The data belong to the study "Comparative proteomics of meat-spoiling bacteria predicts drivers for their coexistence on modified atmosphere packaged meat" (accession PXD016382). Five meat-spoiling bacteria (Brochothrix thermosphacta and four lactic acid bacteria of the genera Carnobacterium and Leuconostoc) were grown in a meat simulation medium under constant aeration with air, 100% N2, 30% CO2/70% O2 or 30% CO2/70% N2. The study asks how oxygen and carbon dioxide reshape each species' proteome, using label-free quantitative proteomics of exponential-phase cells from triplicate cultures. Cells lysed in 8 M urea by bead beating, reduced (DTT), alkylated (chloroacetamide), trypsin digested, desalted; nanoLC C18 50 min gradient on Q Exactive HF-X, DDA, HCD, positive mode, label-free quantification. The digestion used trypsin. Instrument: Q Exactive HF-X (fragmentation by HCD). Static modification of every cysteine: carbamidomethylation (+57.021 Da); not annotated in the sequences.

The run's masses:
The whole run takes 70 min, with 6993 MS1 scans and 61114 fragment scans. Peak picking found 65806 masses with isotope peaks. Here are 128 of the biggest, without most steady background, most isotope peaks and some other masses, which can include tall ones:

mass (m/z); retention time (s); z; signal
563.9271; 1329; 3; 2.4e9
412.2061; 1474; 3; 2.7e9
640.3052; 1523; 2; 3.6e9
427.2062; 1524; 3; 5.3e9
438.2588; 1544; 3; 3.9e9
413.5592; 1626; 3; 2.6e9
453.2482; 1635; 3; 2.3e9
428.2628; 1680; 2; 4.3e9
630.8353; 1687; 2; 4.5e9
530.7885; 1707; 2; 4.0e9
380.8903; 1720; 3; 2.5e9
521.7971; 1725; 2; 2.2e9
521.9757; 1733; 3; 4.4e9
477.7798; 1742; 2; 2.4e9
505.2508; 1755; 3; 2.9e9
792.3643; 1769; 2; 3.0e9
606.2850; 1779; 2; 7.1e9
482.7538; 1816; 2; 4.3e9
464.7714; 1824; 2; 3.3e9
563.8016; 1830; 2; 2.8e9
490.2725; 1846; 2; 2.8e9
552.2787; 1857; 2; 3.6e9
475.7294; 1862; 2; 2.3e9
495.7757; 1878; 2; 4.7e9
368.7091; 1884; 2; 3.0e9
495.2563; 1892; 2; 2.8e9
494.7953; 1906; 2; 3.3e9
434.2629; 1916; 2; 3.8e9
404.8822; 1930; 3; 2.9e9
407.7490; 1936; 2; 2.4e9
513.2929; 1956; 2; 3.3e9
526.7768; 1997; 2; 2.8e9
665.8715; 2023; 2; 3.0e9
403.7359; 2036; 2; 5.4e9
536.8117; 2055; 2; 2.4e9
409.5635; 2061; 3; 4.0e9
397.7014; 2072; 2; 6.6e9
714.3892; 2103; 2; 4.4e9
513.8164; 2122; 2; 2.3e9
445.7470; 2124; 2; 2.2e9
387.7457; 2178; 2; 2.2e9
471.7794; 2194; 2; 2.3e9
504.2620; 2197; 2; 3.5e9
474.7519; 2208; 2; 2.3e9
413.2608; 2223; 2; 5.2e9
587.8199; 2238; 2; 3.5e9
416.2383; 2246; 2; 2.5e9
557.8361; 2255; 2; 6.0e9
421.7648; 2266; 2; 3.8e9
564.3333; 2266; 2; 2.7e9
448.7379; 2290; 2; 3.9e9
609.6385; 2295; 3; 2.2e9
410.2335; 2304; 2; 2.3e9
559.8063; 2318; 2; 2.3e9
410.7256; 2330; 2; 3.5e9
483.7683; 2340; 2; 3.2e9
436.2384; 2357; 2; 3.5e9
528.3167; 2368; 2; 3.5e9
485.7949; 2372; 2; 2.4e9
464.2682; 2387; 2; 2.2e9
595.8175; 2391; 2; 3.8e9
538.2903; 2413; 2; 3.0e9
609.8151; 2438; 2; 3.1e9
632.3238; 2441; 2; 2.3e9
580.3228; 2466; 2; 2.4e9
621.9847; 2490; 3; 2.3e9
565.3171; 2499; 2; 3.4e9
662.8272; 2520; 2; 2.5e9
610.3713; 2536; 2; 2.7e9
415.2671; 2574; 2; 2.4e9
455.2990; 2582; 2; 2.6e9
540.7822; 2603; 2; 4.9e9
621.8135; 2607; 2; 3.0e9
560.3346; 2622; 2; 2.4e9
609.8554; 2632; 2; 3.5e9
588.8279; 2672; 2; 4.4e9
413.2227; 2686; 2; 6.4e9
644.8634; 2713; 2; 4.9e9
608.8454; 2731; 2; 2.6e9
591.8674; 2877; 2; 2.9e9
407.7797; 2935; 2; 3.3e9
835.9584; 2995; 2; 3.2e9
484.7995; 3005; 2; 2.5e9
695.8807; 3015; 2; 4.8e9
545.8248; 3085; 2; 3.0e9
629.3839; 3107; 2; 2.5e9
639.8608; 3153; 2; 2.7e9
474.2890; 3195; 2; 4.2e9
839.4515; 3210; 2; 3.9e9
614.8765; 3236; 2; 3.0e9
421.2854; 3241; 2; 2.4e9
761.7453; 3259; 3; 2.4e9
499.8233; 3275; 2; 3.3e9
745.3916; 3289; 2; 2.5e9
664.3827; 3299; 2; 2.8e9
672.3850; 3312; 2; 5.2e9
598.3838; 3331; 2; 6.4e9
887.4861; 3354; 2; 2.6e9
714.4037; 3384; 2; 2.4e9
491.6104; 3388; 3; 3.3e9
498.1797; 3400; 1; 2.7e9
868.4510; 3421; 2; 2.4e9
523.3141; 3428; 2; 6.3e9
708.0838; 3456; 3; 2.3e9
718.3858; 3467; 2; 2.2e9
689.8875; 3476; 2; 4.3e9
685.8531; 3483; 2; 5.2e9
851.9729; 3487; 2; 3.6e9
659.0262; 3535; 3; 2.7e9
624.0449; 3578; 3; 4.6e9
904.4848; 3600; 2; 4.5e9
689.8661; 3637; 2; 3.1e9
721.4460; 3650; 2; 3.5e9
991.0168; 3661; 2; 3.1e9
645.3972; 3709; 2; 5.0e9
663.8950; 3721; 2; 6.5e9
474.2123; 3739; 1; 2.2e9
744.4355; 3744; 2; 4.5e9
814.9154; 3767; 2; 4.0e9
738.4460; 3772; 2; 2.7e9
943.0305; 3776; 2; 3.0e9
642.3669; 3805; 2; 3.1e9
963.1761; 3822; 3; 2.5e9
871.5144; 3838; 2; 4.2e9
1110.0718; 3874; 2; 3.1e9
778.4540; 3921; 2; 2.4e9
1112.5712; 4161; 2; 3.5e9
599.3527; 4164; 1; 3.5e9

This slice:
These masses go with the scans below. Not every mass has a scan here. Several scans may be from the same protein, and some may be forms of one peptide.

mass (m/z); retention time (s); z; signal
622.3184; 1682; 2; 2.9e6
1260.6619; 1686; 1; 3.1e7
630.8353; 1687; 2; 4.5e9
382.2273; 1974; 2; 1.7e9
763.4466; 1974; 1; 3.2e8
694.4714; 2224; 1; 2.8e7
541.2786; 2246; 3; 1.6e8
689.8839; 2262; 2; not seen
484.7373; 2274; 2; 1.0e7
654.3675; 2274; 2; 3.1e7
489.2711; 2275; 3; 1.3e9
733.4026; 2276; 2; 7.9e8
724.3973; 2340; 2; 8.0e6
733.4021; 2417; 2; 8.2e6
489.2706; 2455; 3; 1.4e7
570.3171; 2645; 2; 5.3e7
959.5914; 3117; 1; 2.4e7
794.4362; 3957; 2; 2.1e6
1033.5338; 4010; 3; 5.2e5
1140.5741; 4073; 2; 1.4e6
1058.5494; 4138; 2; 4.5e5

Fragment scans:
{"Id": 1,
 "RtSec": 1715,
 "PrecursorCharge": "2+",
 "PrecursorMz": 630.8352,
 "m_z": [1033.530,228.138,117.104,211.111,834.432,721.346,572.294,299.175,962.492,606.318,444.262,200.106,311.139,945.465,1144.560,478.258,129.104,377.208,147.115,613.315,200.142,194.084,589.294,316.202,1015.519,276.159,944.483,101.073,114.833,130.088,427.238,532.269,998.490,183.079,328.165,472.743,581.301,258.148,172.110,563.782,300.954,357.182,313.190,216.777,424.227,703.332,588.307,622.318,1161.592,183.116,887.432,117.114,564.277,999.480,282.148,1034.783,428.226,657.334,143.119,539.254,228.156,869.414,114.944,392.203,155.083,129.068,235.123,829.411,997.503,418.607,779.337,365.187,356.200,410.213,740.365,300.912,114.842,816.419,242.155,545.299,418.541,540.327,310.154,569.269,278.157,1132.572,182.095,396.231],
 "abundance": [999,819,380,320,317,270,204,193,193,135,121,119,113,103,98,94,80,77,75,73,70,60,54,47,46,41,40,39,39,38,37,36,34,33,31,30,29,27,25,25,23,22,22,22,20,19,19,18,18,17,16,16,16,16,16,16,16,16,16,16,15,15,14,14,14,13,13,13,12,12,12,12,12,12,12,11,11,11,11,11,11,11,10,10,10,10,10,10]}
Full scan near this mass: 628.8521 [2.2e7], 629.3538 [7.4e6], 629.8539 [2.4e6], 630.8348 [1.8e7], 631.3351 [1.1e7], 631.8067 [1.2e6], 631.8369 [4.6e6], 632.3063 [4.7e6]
Putative peptide: VQAQLDQTTEK
Conf.: near certain
Peak assignments: 1033.530 y9; 228.138 b2; 211.111 b2-17; 834.432 y7; 721.346 y6; 572.294 y10-18^2+; 299.175 b3; 962.492 y8; 606.318 y5; 200.106 internal QA; 945.465 y8-17; 1144.560 y10-17; 478.258 y4; 129.104 y1-18; 377.208 y3; 147.115 y1; 200.142 a2; 589.294 y5-17; 1015.519 y9-18; 276.159 y2; 944.483 y8-18; 101.073 imm(Q); 130.088 y1-17; 427.238 b4; 328.165 internal QAQ; 472.743 y8-18^2+; 581.301 y10^2+; 258.148 y2-18; 172.110 internal QA-28; 357.182 internal QLD; 313.190 internal AQL; 703.332 y6-18; 588.307 y5-18; 622.318 precursor-17^2+; 1161.592 y10; 282.148 b3-17; 410.213 b4-17; 816.419 y7-18; 242.155 internal QL; 540.327 b5

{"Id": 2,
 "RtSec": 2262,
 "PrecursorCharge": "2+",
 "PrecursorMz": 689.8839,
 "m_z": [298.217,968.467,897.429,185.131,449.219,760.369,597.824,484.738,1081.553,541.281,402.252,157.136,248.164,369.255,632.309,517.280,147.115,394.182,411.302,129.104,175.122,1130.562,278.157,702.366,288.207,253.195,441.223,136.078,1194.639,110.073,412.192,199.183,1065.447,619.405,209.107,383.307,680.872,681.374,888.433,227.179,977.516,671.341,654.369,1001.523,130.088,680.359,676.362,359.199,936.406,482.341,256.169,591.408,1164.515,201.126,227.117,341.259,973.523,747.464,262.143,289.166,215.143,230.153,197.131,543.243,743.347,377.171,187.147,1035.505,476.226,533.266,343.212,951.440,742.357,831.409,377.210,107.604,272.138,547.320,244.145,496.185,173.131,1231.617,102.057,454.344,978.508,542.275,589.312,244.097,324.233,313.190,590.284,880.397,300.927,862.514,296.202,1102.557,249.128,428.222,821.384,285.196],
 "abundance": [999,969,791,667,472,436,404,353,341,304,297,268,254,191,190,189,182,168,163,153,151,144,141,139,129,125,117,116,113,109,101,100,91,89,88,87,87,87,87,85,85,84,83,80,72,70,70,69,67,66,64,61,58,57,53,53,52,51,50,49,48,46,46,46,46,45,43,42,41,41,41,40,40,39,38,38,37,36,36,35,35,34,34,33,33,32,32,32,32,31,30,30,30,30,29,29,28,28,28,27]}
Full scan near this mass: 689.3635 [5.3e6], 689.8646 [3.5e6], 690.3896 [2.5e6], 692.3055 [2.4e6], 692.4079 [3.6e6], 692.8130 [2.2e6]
Putative peptide: ALLIAHQDDINR
Conf.: near certain
Peak assignments: 298.217 b3; 968.467 y8; 897.429 y7; 185.131 b2; 449.219 y7^2+; 760.369 y6; 597.824 y10^2+; 484.738 y8^2+; 1081.553 y9; 541.281 y9^2+; 402.252 y3; 157.136 a2; 632.309 y5; 517.280 y4; 411.302 b4; 175.122 y1; 1194.639 y10; 110.073 imm(H); 199.183 internal LL-28; 619.405 b6; 209.107 internal AH; 383.307 a4; 681.374 precursor-17^2+; 227.179 internal LL; 977.516 b9; 654.369 y11^2+; 482.341 b5; 591.408 a6; 747.464 b7; 289.166 y2; 743.347 y6-17; 476.226 y8-17^2+; 951.440 y8-17; 742.357 y6-18; 272.138 y2-17; 496.185 internal HQDD; 454.344 a5; 589.312 y10-17^2+; 244.097 internal QD; 880.397 y7-17

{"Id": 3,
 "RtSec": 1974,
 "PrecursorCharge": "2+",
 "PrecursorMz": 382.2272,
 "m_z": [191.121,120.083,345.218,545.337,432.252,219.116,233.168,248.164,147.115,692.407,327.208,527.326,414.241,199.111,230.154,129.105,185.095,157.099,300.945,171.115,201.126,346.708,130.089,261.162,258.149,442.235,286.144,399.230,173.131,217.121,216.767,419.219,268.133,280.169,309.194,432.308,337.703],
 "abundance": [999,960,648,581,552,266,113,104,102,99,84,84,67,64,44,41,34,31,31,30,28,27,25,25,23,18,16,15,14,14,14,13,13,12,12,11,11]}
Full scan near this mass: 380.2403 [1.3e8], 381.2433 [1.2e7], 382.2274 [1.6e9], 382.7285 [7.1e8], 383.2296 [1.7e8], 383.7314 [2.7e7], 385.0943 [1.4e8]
Putative peptide: AFISPTK
Conf.: near certain
Peak assignments: 191.121 a2; 120.083 imm(F); 345.218 y3; 545.337 y5; 432.252 y4; 219.116 b2; 233.168 internal FI-28; 248.164 y2; 147.115 y1; 692.407 y6; 327.208 y3-18; 527.326 y5-18; 414.241 y4-18; 199.111 internal PT; 230.154 y2-18; 129.105 y1-18; 185.095 internal SP; 157.099 internal SP-28; 171.115 internal PT-28; 201.126 internal IS; 346.708 y6^2+; 130.089 y1-17; 261.162 internal FI; 286.144 internal SPT; 399.230 internal ISPT; 173.131 internal IS-28; 268.133 internal SPT-18; 337.703 y6-18^2+

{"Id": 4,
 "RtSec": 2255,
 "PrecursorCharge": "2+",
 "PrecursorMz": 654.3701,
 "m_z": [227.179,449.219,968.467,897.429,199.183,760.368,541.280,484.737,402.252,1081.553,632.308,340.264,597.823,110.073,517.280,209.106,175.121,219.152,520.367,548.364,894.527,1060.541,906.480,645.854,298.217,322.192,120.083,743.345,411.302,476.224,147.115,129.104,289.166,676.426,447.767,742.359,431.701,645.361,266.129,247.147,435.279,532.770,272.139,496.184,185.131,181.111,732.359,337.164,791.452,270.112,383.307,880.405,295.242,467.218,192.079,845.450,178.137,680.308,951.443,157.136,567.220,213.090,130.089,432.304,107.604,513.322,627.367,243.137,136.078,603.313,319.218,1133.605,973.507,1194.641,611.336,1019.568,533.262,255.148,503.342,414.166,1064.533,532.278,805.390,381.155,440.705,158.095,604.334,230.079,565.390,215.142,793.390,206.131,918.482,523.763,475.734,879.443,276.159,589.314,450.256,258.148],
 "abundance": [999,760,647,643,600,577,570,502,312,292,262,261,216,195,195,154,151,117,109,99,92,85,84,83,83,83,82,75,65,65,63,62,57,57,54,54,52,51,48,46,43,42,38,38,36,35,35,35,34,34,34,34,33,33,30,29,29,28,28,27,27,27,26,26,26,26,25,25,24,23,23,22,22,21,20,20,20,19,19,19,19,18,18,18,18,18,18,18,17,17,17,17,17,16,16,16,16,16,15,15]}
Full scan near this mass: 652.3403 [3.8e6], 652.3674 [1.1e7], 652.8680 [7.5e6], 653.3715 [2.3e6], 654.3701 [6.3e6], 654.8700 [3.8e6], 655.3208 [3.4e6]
Compared with scan 2, the neutral mass is about 71.03 Da lighter. Shared peaks include scan 2's y7, y7^2+, y8, y8^2+, y9, y9^2+, y10 and y10^2+. Shifted by that mass: scan 2's b6 to 548.364 (b5 here), b7 to 676.426 (b6 here), b9 to 906.480 (b8 here).
Putative peptide: LLIAHQDDINR
Conf.: near certain
Peak assignments: 227.179 b2; 449.219 y7^2+; 968.467 y8; 897.429 y7; 199.183 a2; 760.368 y6; 541.280 y9^2+; 484.737 y8^2+; 402.252 y3; 1081.553 y9; 632.308 y5; 340.264 b3; 597.823 y10^2+; 110.073 imm(H); 517.280 y4; 209.106 internal AH; 175.121 y1; 520.367 a5; 548.364 b5; 906.480 b8; 645.854 precursor-17^2+; 298.217 internal LIA; 322.192 internal IAH; 743.345 y6-17; 411.302 b4; 476.224 y8-17^2+; 289.166 y2; 676.426 b6; 742.359 y6-18; 645.361 precursor-18^2+; 266.129 internal HQ; 435.279 internal LIAH; 532.770 y9-17^2+; 272.139 y2-17; 496.184 internal HQDD; 185.131 internal IA; 181.111 internal AH-28; 337.164 internal AHQ; 791.452 b7; 383.307 a4; 880.405 y7-17; 951.443 y8-17; 157.136 internal IA-28; 1133.605 b10; 1194.641 y10; 1019.568 b9; 1064.533 y9-17; 532.278 y9-18^2+; 381.155 internal HQD; 440.705 y7-17^2+; 158.095 y1-17; 475.734 y8-18^2+; 589.314 y10-17^2+

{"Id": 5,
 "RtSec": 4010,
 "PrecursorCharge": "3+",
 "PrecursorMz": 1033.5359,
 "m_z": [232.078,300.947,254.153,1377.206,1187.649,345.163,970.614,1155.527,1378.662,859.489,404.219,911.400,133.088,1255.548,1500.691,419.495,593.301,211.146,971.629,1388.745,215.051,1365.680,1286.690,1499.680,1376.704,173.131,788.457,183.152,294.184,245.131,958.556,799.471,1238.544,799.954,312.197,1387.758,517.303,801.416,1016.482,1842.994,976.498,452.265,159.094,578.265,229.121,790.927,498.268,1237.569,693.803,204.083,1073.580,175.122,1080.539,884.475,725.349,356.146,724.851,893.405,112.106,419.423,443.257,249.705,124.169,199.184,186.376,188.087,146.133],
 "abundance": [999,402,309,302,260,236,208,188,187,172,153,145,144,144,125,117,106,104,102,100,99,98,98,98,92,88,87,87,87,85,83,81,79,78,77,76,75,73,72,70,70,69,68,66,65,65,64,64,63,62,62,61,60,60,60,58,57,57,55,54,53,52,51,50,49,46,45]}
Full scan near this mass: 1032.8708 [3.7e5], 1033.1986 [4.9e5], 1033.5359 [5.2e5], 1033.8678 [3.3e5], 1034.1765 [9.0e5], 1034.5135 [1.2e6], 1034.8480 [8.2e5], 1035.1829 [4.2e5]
Putative peptide: ACIPEESIHSMPFPITVNDVASAIIAADK as its M+2 isotope
Conf.: very likely
Peak assignments: 232.078 b2; 1377.206 y26^2+ iso1; 1187.649 y12; 345.163 b3; 859.489 y9; 404.219 y4; 1255.548 b11; 1500.691 b13 iso1; 1286.690 y13; 1499.680 b13; 1376.704 y26^2+; 788.457 y8; 294.184 internal PIT-18; 958.556 y10; 312.197 internal PIT; 1387.758 y14; 517.303 y5; 790.927 y16-17^2+; 1237.569 b11-18; 204.083 a2; 1073.580 y11; 356.146 internal PEE

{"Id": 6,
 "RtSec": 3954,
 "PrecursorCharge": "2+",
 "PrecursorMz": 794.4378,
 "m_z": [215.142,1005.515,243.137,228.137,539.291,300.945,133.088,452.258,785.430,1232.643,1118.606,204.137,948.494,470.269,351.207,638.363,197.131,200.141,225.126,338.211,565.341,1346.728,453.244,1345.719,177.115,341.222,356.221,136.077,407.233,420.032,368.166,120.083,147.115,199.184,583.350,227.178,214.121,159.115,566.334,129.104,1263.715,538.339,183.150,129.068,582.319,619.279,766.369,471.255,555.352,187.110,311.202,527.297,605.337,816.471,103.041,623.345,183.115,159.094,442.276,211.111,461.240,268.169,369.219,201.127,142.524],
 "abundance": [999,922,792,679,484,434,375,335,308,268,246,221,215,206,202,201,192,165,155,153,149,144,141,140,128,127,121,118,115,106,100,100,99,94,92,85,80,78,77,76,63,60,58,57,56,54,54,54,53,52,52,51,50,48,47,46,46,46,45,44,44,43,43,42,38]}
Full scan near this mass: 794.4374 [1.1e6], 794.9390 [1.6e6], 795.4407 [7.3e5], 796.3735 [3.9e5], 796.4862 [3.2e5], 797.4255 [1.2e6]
Putative peptide: EILNLGYFVSTFGK
Conf.: near certain
Peak assignments: 215.142 a2; 1005.515 y9; 243.137 b2; 228.137 internal LN; 539.291 y5; 452.258 y4; 785.430 y7; 1232.643 y11; 1118.606 y10; 204.137 y2; 948.494 y8; 470.269 b4; 351.207 y3; 638.363 y6; 200.141 internal LN-28; 225.126 b2-18; 338.211 b3-18; 565.341 b5-18; 1346.728 y12 iso1; 453.244 b4-17; 1345.719 y12; 341.222 internal ILN; 356.221 b3; 136.077 imm(Y); 368.166 internal GYF; 120.083 imm(F); 147.115 y1; 199.184 internal IL-28; 583.350 b5; 227.178 internal IL; 566.334 b5-17; 129.104 y1-18; 187.110 y2-17; 623.345 b6-17

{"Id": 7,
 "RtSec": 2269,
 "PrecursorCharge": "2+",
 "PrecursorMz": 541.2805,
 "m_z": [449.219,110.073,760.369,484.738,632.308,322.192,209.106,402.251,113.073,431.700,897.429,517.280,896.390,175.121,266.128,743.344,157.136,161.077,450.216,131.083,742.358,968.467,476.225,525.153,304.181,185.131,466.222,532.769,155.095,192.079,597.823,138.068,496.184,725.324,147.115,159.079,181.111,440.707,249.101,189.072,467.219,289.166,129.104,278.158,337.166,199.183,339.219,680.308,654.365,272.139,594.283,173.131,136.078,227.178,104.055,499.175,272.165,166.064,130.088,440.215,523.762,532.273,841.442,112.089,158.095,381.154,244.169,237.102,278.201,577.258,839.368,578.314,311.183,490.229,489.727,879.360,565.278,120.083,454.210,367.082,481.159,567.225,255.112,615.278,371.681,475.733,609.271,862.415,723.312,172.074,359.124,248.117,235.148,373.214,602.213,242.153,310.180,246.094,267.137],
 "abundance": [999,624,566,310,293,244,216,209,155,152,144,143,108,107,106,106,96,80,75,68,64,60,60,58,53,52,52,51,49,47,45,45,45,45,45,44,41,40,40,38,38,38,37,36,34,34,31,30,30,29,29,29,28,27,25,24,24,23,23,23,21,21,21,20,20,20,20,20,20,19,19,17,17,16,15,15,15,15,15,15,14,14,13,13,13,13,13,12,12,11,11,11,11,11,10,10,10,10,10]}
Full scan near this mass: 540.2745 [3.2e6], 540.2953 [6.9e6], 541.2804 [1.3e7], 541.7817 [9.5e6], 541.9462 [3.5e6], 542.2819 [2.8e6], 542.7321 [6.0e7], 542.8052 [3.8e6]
Relative to scan 4, this peptide measures about 226.18 Da lighter. The peaks in common include scan 4's y3, y4, y5, y6, y7, y7^2+, y8 and y8^2+. Shifted by that mass: scan 4's b5 to 322.192 (b3 here), b7 to 565.278 (b5 here), b8 to 680.308 (b6 here).
Putative peptide: IAHQDDINR
Conf.: near certain
Peak assignments: 449.219 y7^2+; 110.073 imm(H); 760.369 y6; 484.738 y8^2+; 632.308 y5; 322.192 b3; 209.106 internal AH; 402.251 y3; 897.429 y7; 517.280 y4; 175.121 y1; 266.128 internal HQ; 743.344 y6-17; 157.136 a2; 742.358 y6-18; 968.467 y8; 476.225 y8-17^2+; 304.181 b3-18; 185.131 b2; 532.769 precursor-17^2+; 496.184 internal HQDD; 181.111 internal AH-28; 440.707 y7-17^2+; 289.166 y2; 337.166 internal AHQ; 680.308 b6; 272.139 y2-17; 440.215 y7-18^2+; 532.273 precursor-18^2+; 112.089 imm(R-17); 158.095 y1-17; 381.154 internal HQD; 565.278 b5; 615.278 y5-17; 371.681 y6-18^2+; 475.733 y8-18^2+; 359.124 internal QDD

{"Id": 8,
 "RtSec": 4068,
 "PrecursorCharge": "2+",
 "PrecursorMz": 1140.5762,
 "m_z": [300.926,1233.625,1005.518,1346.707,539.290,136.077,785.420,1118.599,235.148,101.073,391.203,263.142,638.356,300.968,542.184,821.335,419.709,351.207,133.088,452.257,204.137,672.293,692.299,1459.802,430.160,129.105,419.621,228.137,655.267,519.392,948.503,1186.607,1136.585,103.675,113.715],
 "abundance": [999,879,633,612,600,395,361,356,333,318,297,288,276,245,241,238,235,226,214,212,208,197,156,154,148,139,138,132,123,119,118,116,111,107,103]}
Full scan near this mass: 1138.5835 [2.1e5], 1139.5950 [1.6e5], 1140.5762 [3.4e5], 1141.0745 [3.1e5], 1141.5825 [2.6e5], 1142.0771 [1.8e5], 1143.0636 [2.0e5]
Against scan 6, the neutral mass is about 692.28 Da heavier. Recurring here: scan 6's y3, y4, y5, y6, y7, y8, y9 and y10.
Putative peptide: YVQGEDEILN[+0.9840]LGYFVSTFGK
Conf.: near certain
Peak assignments: 1233.625 y11; 1005.518 y9; 1346.707 y12; 539.290 y5; 136.077 imm(Y); 785.420 y7; 1118.599 y10; 235.148 a2; 101.073 imm(Q); 391.203 b3; 263.142 b2; 638.356 y6; 821.335 b7; 351.207 y3; 452.257 y4; 204.137 y2; 692.299 b6; 1459.802 y13; 430.160 internal QGED; 129.105 y1-18; 228.137 internal VQ; 948.503 y8

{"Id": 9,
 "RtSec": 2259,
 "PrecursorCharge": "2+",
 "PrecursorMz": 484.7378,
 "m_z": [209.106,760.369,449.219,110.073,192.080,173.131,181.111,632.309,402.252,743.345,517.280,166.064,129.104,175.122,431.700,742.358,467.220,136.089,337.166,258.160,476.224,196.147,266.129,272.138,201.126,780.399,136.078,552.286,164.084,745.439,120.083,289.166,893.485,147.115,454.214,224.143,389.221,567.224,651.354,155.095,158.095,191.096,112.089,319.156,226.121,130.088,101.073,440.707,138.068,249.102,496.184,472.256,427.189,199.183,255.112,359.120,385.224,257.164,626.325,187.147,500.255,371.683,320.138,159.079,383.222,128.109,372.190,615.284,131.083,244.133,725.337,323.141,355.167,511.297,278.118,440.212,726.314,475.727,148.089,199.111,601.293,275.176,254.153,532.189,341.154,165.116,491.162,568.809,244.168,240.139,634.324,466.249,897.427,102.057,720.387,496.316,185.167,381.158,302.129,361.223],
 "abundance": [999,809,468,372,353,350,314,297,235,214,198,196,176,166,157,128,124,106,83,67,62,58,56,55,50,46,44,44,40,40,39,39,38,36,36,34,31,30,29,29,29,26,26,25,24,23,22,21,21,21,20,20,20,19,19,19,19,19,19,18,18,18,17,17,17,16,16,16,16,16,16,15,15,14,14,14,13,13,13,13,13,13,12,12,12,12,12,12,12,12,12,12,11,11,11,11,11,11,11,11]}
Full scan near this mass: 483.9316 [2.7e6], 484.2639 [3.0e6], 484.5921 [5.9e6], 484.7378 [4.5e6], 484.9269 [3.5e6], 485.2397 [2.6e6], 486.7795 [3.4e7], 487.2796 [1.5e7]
Relative to scan 7, this peptide measures about 113.09 Da lighter. Recurring here: that scan's y1, y2, y3, y4, y5, y6, y7 and y7^2+. Moved by the same mass: scan 7's b3 to 209.106 (b2 here), b6 to 567.224 (b5 here).
Putative peptide: AHQDDINR
Conf.: near certain
Peak assignments: 209.106 b2; 760.369 y6; 449.219 y7^2+; 110.073 imm(H); 181.111 a2; 632.309 y5; 402.252 y3; 743.345 y6-17; 517.280 y4; 175.122 y1; 742.358 y6-18; 337.166 b3; 476.224 precursor-17^2+; 266.129 internal HQ; 272.138 y2-17; 289.166 y2; 567.224 b5; 158.095 y1-17; 191.096 b2-18; 112.089 imm(R-17); 319.156 b3-18; 101.073 imm(Q); 440.707 y7-17^2+; 496.184 internal HQDD; 385.224 y3-17; 500.255 y4-17; 371.683 y6-18^2+; 320.138 b3-17; 615.284 y5-17; 440.212 y7-18^2+; 897.427 y7; 381.158 internal HQD

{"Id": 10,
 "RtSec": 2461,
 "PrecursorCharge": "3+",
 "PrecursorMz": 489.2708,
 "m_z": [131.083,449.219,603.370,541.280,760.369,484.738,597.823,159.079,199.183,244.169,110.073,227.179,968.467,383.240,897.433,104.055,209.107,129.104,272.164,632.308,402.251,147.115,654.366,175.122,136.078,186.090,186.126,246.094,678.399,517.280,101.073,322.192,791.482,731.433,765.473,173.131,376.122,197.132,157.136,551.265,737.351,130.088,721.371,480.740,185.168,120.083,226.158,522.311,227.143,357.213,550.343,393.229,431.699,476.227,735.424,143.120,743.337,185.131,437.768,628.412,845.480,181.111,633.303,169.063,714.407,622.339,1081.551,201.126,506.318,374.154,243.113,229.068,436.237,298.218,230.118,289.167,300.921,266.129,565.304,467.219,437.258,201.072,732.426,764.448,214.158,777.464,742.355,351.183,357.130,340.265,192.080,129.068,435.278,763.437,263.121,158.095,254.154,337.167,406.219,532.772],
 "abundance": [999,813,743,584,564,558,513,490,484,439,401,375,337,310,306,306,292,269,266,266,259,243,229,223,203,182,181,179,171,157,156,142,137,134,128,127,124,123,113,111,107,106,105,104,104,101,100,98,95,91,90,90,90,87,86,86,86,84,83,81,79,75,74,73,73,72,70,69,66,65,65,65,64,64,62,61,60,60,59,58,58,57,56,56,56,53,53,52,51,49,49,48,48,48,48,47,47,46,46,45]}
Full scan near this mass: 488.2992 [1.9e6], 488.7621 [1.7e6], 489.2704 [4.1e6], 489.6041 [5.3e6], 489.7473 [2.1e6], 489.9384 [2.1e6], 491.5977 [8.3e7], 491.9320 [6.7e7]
Compared with scan 2, the neutral mass is about 87.04 Da heavier. The peaks in common include that scan's y7, y7^2+, y8, y8^2+, y9, y9^2+, y10^2+ and y11^2+. Shifted by that mass: that scan's b2 to 272.164 (b3 here).
Putative peptide: SALLIAHQDDINR
Conf.: near certain
Peak assignments: 131.083 a2; 449.219 y7^2+; 541.280 y9^2+; 760.369 y6; 484.738 y8^2+; 597.823 y10^2+; 159.079 b2; 199.183 internal LL-28; 244.169 a3; 110.073 imm(H); 227.179 internal LL; 968.467 y8; 897.433 y7; 209.107 internal AH; 272.164 b3; 632.308 y5; 402.251 y3; 654.366 y11^2+; 175.122 y1; 517.280 y4; 101.073 imm(Q); 157.136 internal AL-28; 476.227 y8-17^2+; 743.337 y6-17; 185.131 internal AL; 181.111 internal AH-28; 1081.551 y9; 298.218 internal ALL; 289.167 y2; 266.129 internal HQ; 742.355 y6-18; 340.265 internal LLI; 435.278 internal LIAH; 158.095 y1-17; 254.154 b3-18; 337.167 internal AHQ
Probable second peptide in the scan: MNQPLAFR, 2+, precursor 488.76. Ions: 246.094 b2; 322.192 y2; 374.154 b3; 393.229 y3; 506.318 y4; 603.370 y5; 731.433 y6; 845.480 y7

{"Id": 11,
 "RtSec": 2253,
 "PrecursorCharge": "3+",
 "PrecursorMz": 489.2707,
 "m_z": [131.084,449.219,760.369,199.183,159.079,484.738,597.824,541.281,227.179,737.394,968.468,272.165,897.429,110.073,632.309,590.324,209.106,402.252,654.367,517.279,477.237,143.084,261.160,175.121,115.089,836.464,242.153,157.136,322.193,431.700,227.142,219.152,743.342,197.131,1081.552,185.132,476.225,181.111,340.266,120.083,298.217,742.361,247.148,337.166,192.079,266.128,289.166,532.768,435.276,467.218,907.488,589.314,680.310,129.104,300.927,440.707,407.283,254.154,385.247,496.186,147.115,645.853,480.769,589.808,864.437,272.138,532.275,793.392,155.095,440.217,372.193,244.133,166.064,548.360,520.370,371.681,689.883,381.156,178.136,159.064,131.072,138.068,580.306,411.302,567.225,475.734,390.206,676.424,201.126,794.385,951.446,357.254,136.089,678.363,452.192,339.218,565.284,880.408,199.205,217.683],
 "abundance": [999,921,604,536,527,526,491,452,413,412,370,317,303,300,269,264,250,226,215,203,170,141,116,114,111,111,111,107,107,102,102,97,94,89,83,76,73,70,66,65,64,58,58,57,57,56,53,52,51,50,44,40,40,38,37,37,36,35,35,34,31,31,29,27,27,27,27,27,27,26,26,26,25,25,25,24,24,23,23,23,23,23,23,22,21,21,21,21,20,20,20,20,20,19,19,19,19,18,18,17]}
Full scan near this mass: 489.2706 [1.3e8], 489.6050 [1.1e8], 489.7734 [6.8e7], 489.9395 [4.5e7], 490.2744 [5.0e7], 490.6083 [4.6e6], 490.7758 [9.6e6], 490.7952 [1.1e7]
Same precursor as scan 10, but 3 min earlier. The peaks in common include scan 10's y7, y7^2+, y8, y8^2+, y9, y9^2+, y10^2+ and y11^2+.
Putative peptide: SALLIAHQDDINR
Conf.: near certain
Peak assignments: 131.084 a2; 449.219 y7^2+; 760.369 y6; 199.183 internal LL-28; 159.079 b2; 484.738 y8^2+; 597.824 y10^2+; 541.281 y9^2+; 227.179 internal LL; 968.468 y8; 272.165 b3; 897.429 y7; 110.073 imm(H); 632.309 y5; 209.106 internal AH; 402.252 y3; 654.367 y11^2+; 517.279 y4; 175.121 y1; 157.136 internal AL-28; 322.193 internal IAH; 743.342 y6-17; 1081.552 y9; 185.132 internal AL; 476.225 y8-17^2+; 181.111 internal AH-28; 340.266 internal LLI; 298.217 internal ALL; 742.361 y6-18; 337.166 internal AHQ; 266.128 internal HQ; 289.166 y2; 532.768 y9-17^2+; 435.276 internal LIAH; 440.707 y7-17^2+; 254.154 b3-18; 385.247 b4; 496.186 internal HQDD; 645.853 y11-17^2+; 272.138 y2-17; 532.275 y9-18^2+; 440.217 y7-18^2+; 371.681 y6-18^2+; 689.883 y12^2+; 381.156 internal HQD; 411.302 internal ALLI; 475.734 y8-18^2+; 951.446 y8-17; 357.254 a4; 452.192 internal AHQD; 880.408 y7-17
Probable second peptide in the scan: AAVFLSENK, 2+, precursor 489.77. Ions: 143.084 b2; 147.115 y1; 242.153 b3; 261.160 y2; 390.206 y3; 477.237 y4; 590.324 y5; 737.394 y6; 836.464 y7

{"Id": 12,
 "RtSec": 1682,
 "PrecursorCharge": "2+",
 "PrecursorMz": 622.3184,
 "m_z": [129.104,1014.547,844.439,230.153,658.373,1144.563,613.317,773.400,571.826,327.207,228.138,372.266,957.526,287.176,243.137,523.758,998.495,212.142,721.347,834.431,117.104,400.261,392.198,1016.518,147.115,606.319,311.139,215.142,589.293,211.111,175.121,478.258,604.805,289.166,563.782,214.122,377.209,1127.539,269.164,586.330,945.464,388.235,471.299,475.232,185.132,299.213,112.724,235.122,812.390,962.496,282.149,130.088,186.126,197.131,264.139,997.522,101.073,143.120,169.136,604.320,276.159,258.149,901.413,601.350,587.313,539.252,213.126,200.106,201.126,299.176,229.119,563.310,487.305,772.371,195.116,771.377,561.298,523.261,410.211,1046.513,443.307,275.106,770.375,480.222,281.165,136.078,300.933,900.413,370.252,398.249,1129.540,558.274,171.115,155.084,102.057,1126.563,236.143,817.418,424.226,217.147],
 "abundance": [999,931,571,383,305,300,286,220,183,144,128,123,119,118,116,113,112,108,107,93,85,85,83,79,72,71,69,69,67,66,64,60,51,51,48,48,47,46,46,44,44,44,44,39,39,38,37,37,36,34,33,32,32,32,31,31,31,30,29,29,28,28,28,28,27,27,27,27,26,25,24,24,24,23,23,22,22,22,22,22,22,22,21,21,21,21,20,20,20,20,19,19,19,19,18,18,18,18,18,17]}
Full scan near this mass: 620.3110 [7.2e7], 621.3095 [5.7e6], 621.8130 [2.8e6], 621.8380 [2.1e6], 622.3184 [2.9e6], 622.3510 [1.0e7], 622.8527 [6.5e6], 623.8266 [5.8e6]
Against scan 1, the neutral mass is about 17.03 Da lighter. The peaks in common include that scan's b3, y1, y2, y3, y4, y5, y6 and y7. Moved by the same mass: that scan's b4 to 410.211, y8 to 945.464, y10 to 1144.563.
Putative peptide: VQAQ[-17.0265]LDQTTEK
Conf.: likely
Peak assignments: 129.104 y1-18; 1144.563 y10; 613.317 precursor-18^2+; 228.138 b2; 998.495 y9-18; 721.347 y6; 834.431 y7; 392.198 b4-18; 147.115 y1; 606.319 y5; 311.139 internal QAQ[-17.0265]; 589.293 y5-17; 211.111 b2-17; 478.258 y4; 563.782 y10-18^2+; 377.209 y3; 1127.539 y10-17; 945.464 y8; 282.149 b3-17; 130.088 y1-17; 101.073 imm(Q); 276.159 y2; 258.149 y2-18; 299.176 b3; 410.211 b4; 281.165 b3-18; 102.057 imm(E); 1126.563 y10-18; 424.226 internal QAQ[-17.0265]L

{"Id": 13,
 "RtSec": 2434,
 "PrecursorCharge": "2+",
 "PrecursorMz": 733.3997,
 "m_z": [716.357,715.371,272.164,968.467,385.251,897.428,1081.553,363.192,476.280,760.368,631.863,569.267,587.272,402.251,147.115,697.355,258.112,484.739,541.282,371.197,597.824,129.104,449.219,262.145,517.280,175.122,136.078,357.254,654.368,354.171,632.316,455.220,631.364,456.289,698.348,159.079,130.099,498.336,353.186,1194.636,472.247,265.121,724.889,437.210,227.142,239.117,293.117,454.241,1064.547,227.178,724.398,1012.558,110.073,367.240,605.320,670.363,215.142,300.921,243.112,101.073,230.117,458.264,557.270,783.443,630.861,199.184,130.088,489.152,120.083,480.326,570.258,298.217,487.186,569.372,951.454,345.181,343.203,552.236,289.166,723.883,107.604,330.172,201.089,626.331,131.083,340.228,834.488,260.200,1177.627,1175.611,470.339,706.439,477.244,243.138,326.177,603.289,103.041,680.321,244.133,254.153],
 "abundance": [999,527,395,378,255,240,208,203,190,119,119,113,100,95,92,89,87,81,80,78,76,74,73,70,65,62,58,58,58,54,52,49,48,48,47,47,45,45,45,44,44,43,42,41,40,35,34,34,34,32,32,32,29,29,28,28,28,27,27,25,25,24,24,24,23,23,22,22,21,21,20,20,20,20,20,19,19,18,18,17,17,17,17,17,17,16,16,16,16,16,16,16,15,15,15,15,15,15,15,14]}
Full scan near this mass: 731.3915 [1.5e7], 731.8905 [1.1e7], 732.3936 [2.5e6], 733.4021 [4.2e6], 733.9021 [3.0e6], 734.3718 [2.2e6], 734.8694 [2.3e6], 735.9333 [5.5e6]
The same neutral mass as scan 11, in a different charge state, but 3 min later. Recurring here: that scan's y7, y7^2+, y8, y8^2+, y9, y9^2+, y10^2+ and y11^2+.
Putative peptide: SALLIAHQDDINR
Conf.: near certain
Peak assignments: 272.164 b3; 968.467 y8; 385.251 b4; 897.428 y7; 1081.553 y9; 760.368 y6; 402.251 y3; 484.739 y8^2+; 541.282 y9^2+; 597.824 y10^2+; 449.219 y7^2+; 517.280 y4; 175.122 y1; 357.254 a4; 654.368 y11^2+; 632.316 y5; 159.079 b2; 498.336 b5; 1194.636 y10; 724.889 precursor-17^2+; 1064.547 b10; 724.398 precursor-18^2+; 110.073 imm(H); 367.240 b4-18; 101.073 imm(Q); 480.326 b5-18; 298.217 internal ALL; 569.372 b6; 951.454 y8-17; 289.166 y2; 131.083 a2; 834.488 b8; 1177.627 b11; 470.339 a5; 706.439 b7; 254.153 b3-18

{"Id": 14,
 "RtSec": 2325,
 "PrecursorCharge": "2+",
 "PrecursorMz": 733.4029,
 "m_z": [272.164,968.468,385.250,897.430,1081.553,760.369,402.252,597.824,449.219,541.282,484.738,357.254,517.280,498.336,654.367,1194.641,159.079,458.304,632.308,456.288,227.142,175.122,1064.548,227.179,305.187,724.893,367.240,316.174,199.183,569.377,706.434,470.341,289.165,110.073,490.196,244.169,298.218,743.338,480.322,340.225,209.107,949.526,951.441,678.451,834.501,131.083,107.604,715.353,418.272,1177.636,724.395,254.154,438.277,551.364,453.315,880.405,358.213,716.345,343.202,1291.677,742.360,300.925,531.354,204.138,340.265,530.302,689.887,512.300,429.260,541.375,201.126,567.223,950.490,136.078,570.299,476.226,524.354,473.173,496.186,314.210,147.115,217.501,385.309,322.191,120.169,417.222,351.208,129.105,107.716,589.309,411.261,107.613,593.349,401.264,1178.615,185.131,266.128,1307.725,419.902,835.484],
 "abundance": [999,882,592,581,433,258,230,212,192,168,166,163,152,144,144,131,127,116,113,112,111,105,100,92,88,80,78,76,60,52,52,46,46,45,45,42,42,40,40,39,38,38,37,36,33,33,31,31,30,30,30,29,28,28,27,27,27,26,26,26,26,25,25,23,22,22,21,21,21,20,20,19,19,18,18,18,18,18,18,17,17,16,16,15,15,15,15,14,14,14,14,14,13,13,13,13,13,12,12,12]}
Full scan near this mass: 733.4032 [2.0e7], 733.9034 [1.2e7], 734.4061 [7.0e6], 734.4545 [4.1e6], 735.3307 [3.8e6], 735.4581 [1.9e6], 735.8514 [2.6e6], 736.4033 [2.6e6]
Same neutral mass as scan 10, at another charge, but 2 min earlier. Shared peaks include that scan's y7, y7^2+, y8, y8^2+, y9, y9^2+, y10^2+ and y11^2+.
Putative peptide: SALLIAHQDDINR
Conf.: near certain
Peak assignments: 272.164 b3; 968.468 y8; 385.250 b4; 897.430 y7; 1081.553 y9; 760.369 y6; 402.252 y3; 597.824 y10^2+; 449.219 y7^2+; 541.282 y9^2+; 484.738 y8^2+; 357.254 a4; 517.280 y4; 498.336 b5; 654.367 y11^2+; 1194.641 y10; 159.079 b2; 632.308 y5; 175.122 y1; 1064.548 b10; 227.179 internal LL; 724.893 precursor-17^2+; 367.240 b4-18; 199.183 internal LL-28; 569.377 b6; 706.434 b7; 470.341 a5; 289.165 y2; 110.073 imm(H); 244.169 a3; 298.218 internal ALL; 743.338 y6-17; 480.322 b5-18; 209.107 internal AH; 949.526 b9; 951.441 y8-17; 834.501 b8; 131.083 a2; 1177.636 b11; 724.395 precursor-18^2+; 254.154 b3-18; 551.364 b6-18; 880.405 y7-17; 1291.677 b12; 742.360 y6-18; 340.265 internal LLI; 689.887 y12^2+; 541.375 a6; 476.226 y8-17^2+; 496.186 internal HQDD; 322.191 internal IAH; 589.309 y10-17^2+; 185.131 internal AL; 266.128 internal HQ; 1307.725 y11

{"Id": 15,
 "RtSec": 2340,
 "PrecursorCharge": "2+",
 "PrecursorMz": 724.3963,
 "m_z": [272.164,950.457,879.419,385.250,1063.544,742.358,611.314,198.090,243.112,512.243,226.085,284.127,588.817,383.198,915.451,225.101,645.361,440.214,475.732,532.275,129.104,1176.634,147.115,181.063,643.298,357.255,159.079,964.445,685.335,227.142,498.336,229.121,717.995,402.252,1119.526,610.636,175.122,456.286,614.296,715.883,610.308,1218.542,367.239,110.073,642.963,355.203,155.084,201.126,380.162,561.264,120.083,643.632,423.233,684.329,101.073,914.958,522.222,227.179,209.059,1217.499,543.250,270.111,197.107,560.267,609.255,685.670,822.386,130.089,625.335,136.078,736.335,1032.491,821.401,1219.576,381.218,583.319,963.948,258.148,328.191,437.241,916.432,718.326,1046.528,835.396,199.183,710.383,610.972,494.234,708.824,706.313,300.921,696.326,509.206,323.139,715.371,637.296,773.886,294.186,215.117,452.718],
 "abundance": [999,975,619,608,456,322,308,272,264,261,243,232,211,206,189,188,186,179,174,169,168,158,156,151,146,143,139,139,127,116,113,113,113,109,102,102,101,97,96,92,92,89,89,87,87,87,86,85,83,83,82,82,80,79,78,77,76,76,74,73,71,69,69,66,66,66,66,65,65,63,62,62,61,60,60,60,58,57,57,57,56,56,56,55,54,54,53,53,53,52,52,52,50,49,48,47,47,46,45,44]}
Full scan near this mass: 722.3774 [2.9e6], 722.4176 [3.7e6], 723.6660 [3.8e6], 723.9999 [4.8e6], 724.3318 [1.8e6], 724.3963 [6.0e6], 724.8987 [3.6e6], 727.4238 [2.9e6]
Putative peptide: SALLIAHQD[-18.0106]DINR
Conf.: toss-up
Other possibilities: SALLIAHQDD[-18.0106]INR (toss-up)
The fragments leave the site open.
Peak assignments under the best match: 272.164 b3; 950.457 y8; 879.419 y7; 385.250 b4; 1063.544 y9; 742.358 y6; 198.090 internal QD[-18.0106]-28; 226.085 internal QD[-18.0106]; 588.817 y10^2+; 645.361 y11^2+; 440.214 y7^2+; 475.732 y8^2+; 532.275 y9^2+; 1176.634 y10; 357.255 a4; 159.079 b2; 498.336 b5; 229.121 internal DI; 402.252 y3; 175.122 y1; 614.296 y5; 715.883 precursor-17^2+; 367.239 b4-18; 110.073 imm(H); 201.126 internal DI-28; 101.073 imm(Q); 227.179 internal LL; 199.183 internal LL-28

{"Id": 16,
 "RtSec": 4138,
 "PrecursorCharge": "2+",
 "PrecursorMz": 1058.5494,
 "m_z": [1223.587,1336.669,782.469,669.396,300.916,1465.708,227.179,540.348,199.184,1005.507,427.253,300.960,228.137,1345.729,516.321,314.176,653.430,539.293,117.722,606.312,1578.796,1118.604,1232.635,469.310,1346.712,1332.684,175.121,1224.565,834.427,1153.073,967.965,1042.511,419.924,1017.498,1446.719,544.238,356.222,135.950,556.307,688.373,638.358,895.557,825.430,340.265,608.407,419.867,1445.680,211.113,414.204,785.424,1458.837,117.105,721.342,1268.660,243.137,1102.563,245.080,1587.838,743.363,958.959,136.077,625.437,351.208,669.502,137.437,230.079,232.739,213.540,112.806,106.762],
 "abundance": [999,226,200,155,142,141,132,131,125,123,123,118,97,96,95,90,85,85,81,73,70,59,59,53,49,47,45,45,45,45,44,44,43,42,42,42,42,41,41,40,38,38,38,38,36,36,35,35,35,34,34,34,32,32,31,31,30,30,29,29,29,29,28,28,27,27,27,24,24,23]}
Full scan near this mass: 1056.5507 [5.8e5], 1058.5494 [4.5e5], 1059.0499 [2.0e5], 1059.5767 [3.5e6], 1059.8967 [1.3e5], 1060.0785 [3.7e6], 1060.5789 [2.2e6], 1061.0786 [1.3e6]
Against scan 6, this peptide measures about 528.22 Da heavier. Shared peaks include that scan's y3, y5, y6, y7, y9, y10, y11 and y12.
Putative peptide: VQGEDEILNLGYFVSTFGK
Conf.: very likely
Peak assignments: 1005.507 y9; 228.137 b2; 1345.729 y12; 539.293 y5; 1118.604 y10; 1232.635 y11; 638.358 y6; 211.113 b2-17; 414.204 b4; 785.424 y7; 1458.837 y13; 1587.838 y14; 136.077 imm(Y); 351.208 y3

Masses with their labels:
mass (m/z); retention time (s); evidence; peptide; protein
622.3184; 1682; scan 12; VQAQ[-17.0265]LDQTTEK (uncertain); gldA, if the peptide is right
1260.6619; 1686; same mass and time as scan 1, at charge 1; VQAQLDQTTEK; gldA
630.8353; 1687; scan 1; VQAQLDQTTEK; gldA
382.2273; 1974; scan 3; AFISPTK; gldA
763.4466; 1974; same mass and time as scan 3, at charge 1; AFISPTK; gldA
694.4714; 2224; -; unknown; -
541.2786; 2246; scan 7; IAHQDDINR; gldA
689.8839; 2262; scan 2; ALLIAHQDDINR; gldA
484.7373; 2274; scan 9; AHQDDINR; gldA
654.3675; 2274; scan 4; LLIAHQDDINR; gldA
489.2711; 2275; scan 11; SALLIAHQDDINR; gldA
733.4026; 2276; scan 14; SALLIAHQDDINR; gldA
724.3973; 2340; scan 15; SALLIAHQD[-18.0106]DINR (site uncertain); gldA
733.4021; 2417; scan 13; SALLIAHQDDINR; gldA
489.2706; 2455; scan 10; SALLIAHQDDINR; gldA
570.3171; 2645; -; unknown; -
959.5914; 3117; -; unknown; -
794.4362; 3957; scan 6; EILNLGYFVSTFGK; gldA
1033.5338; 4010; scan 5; ACIPEESIHSMPFPITVNDVASAIIAADK as its M+2 isotope; a variant or close relative of gldA
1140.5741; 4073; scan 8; YVQGEDEILN[+0.9840]LGYFVSTFGK; gldA
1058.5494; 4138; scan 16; VQGEDEILNLGYFVSTFGK; gldA

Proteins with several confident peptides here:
- Scans 1, 2, 3, 4, 5, 6, 7, 8, 9, 10, 11, 13, 14, 15 and 16: 11 peptides of Glycerol dehydrogenase (gldA, A0A2R8A444) or of its close relatives. Scan 12 may belong here too.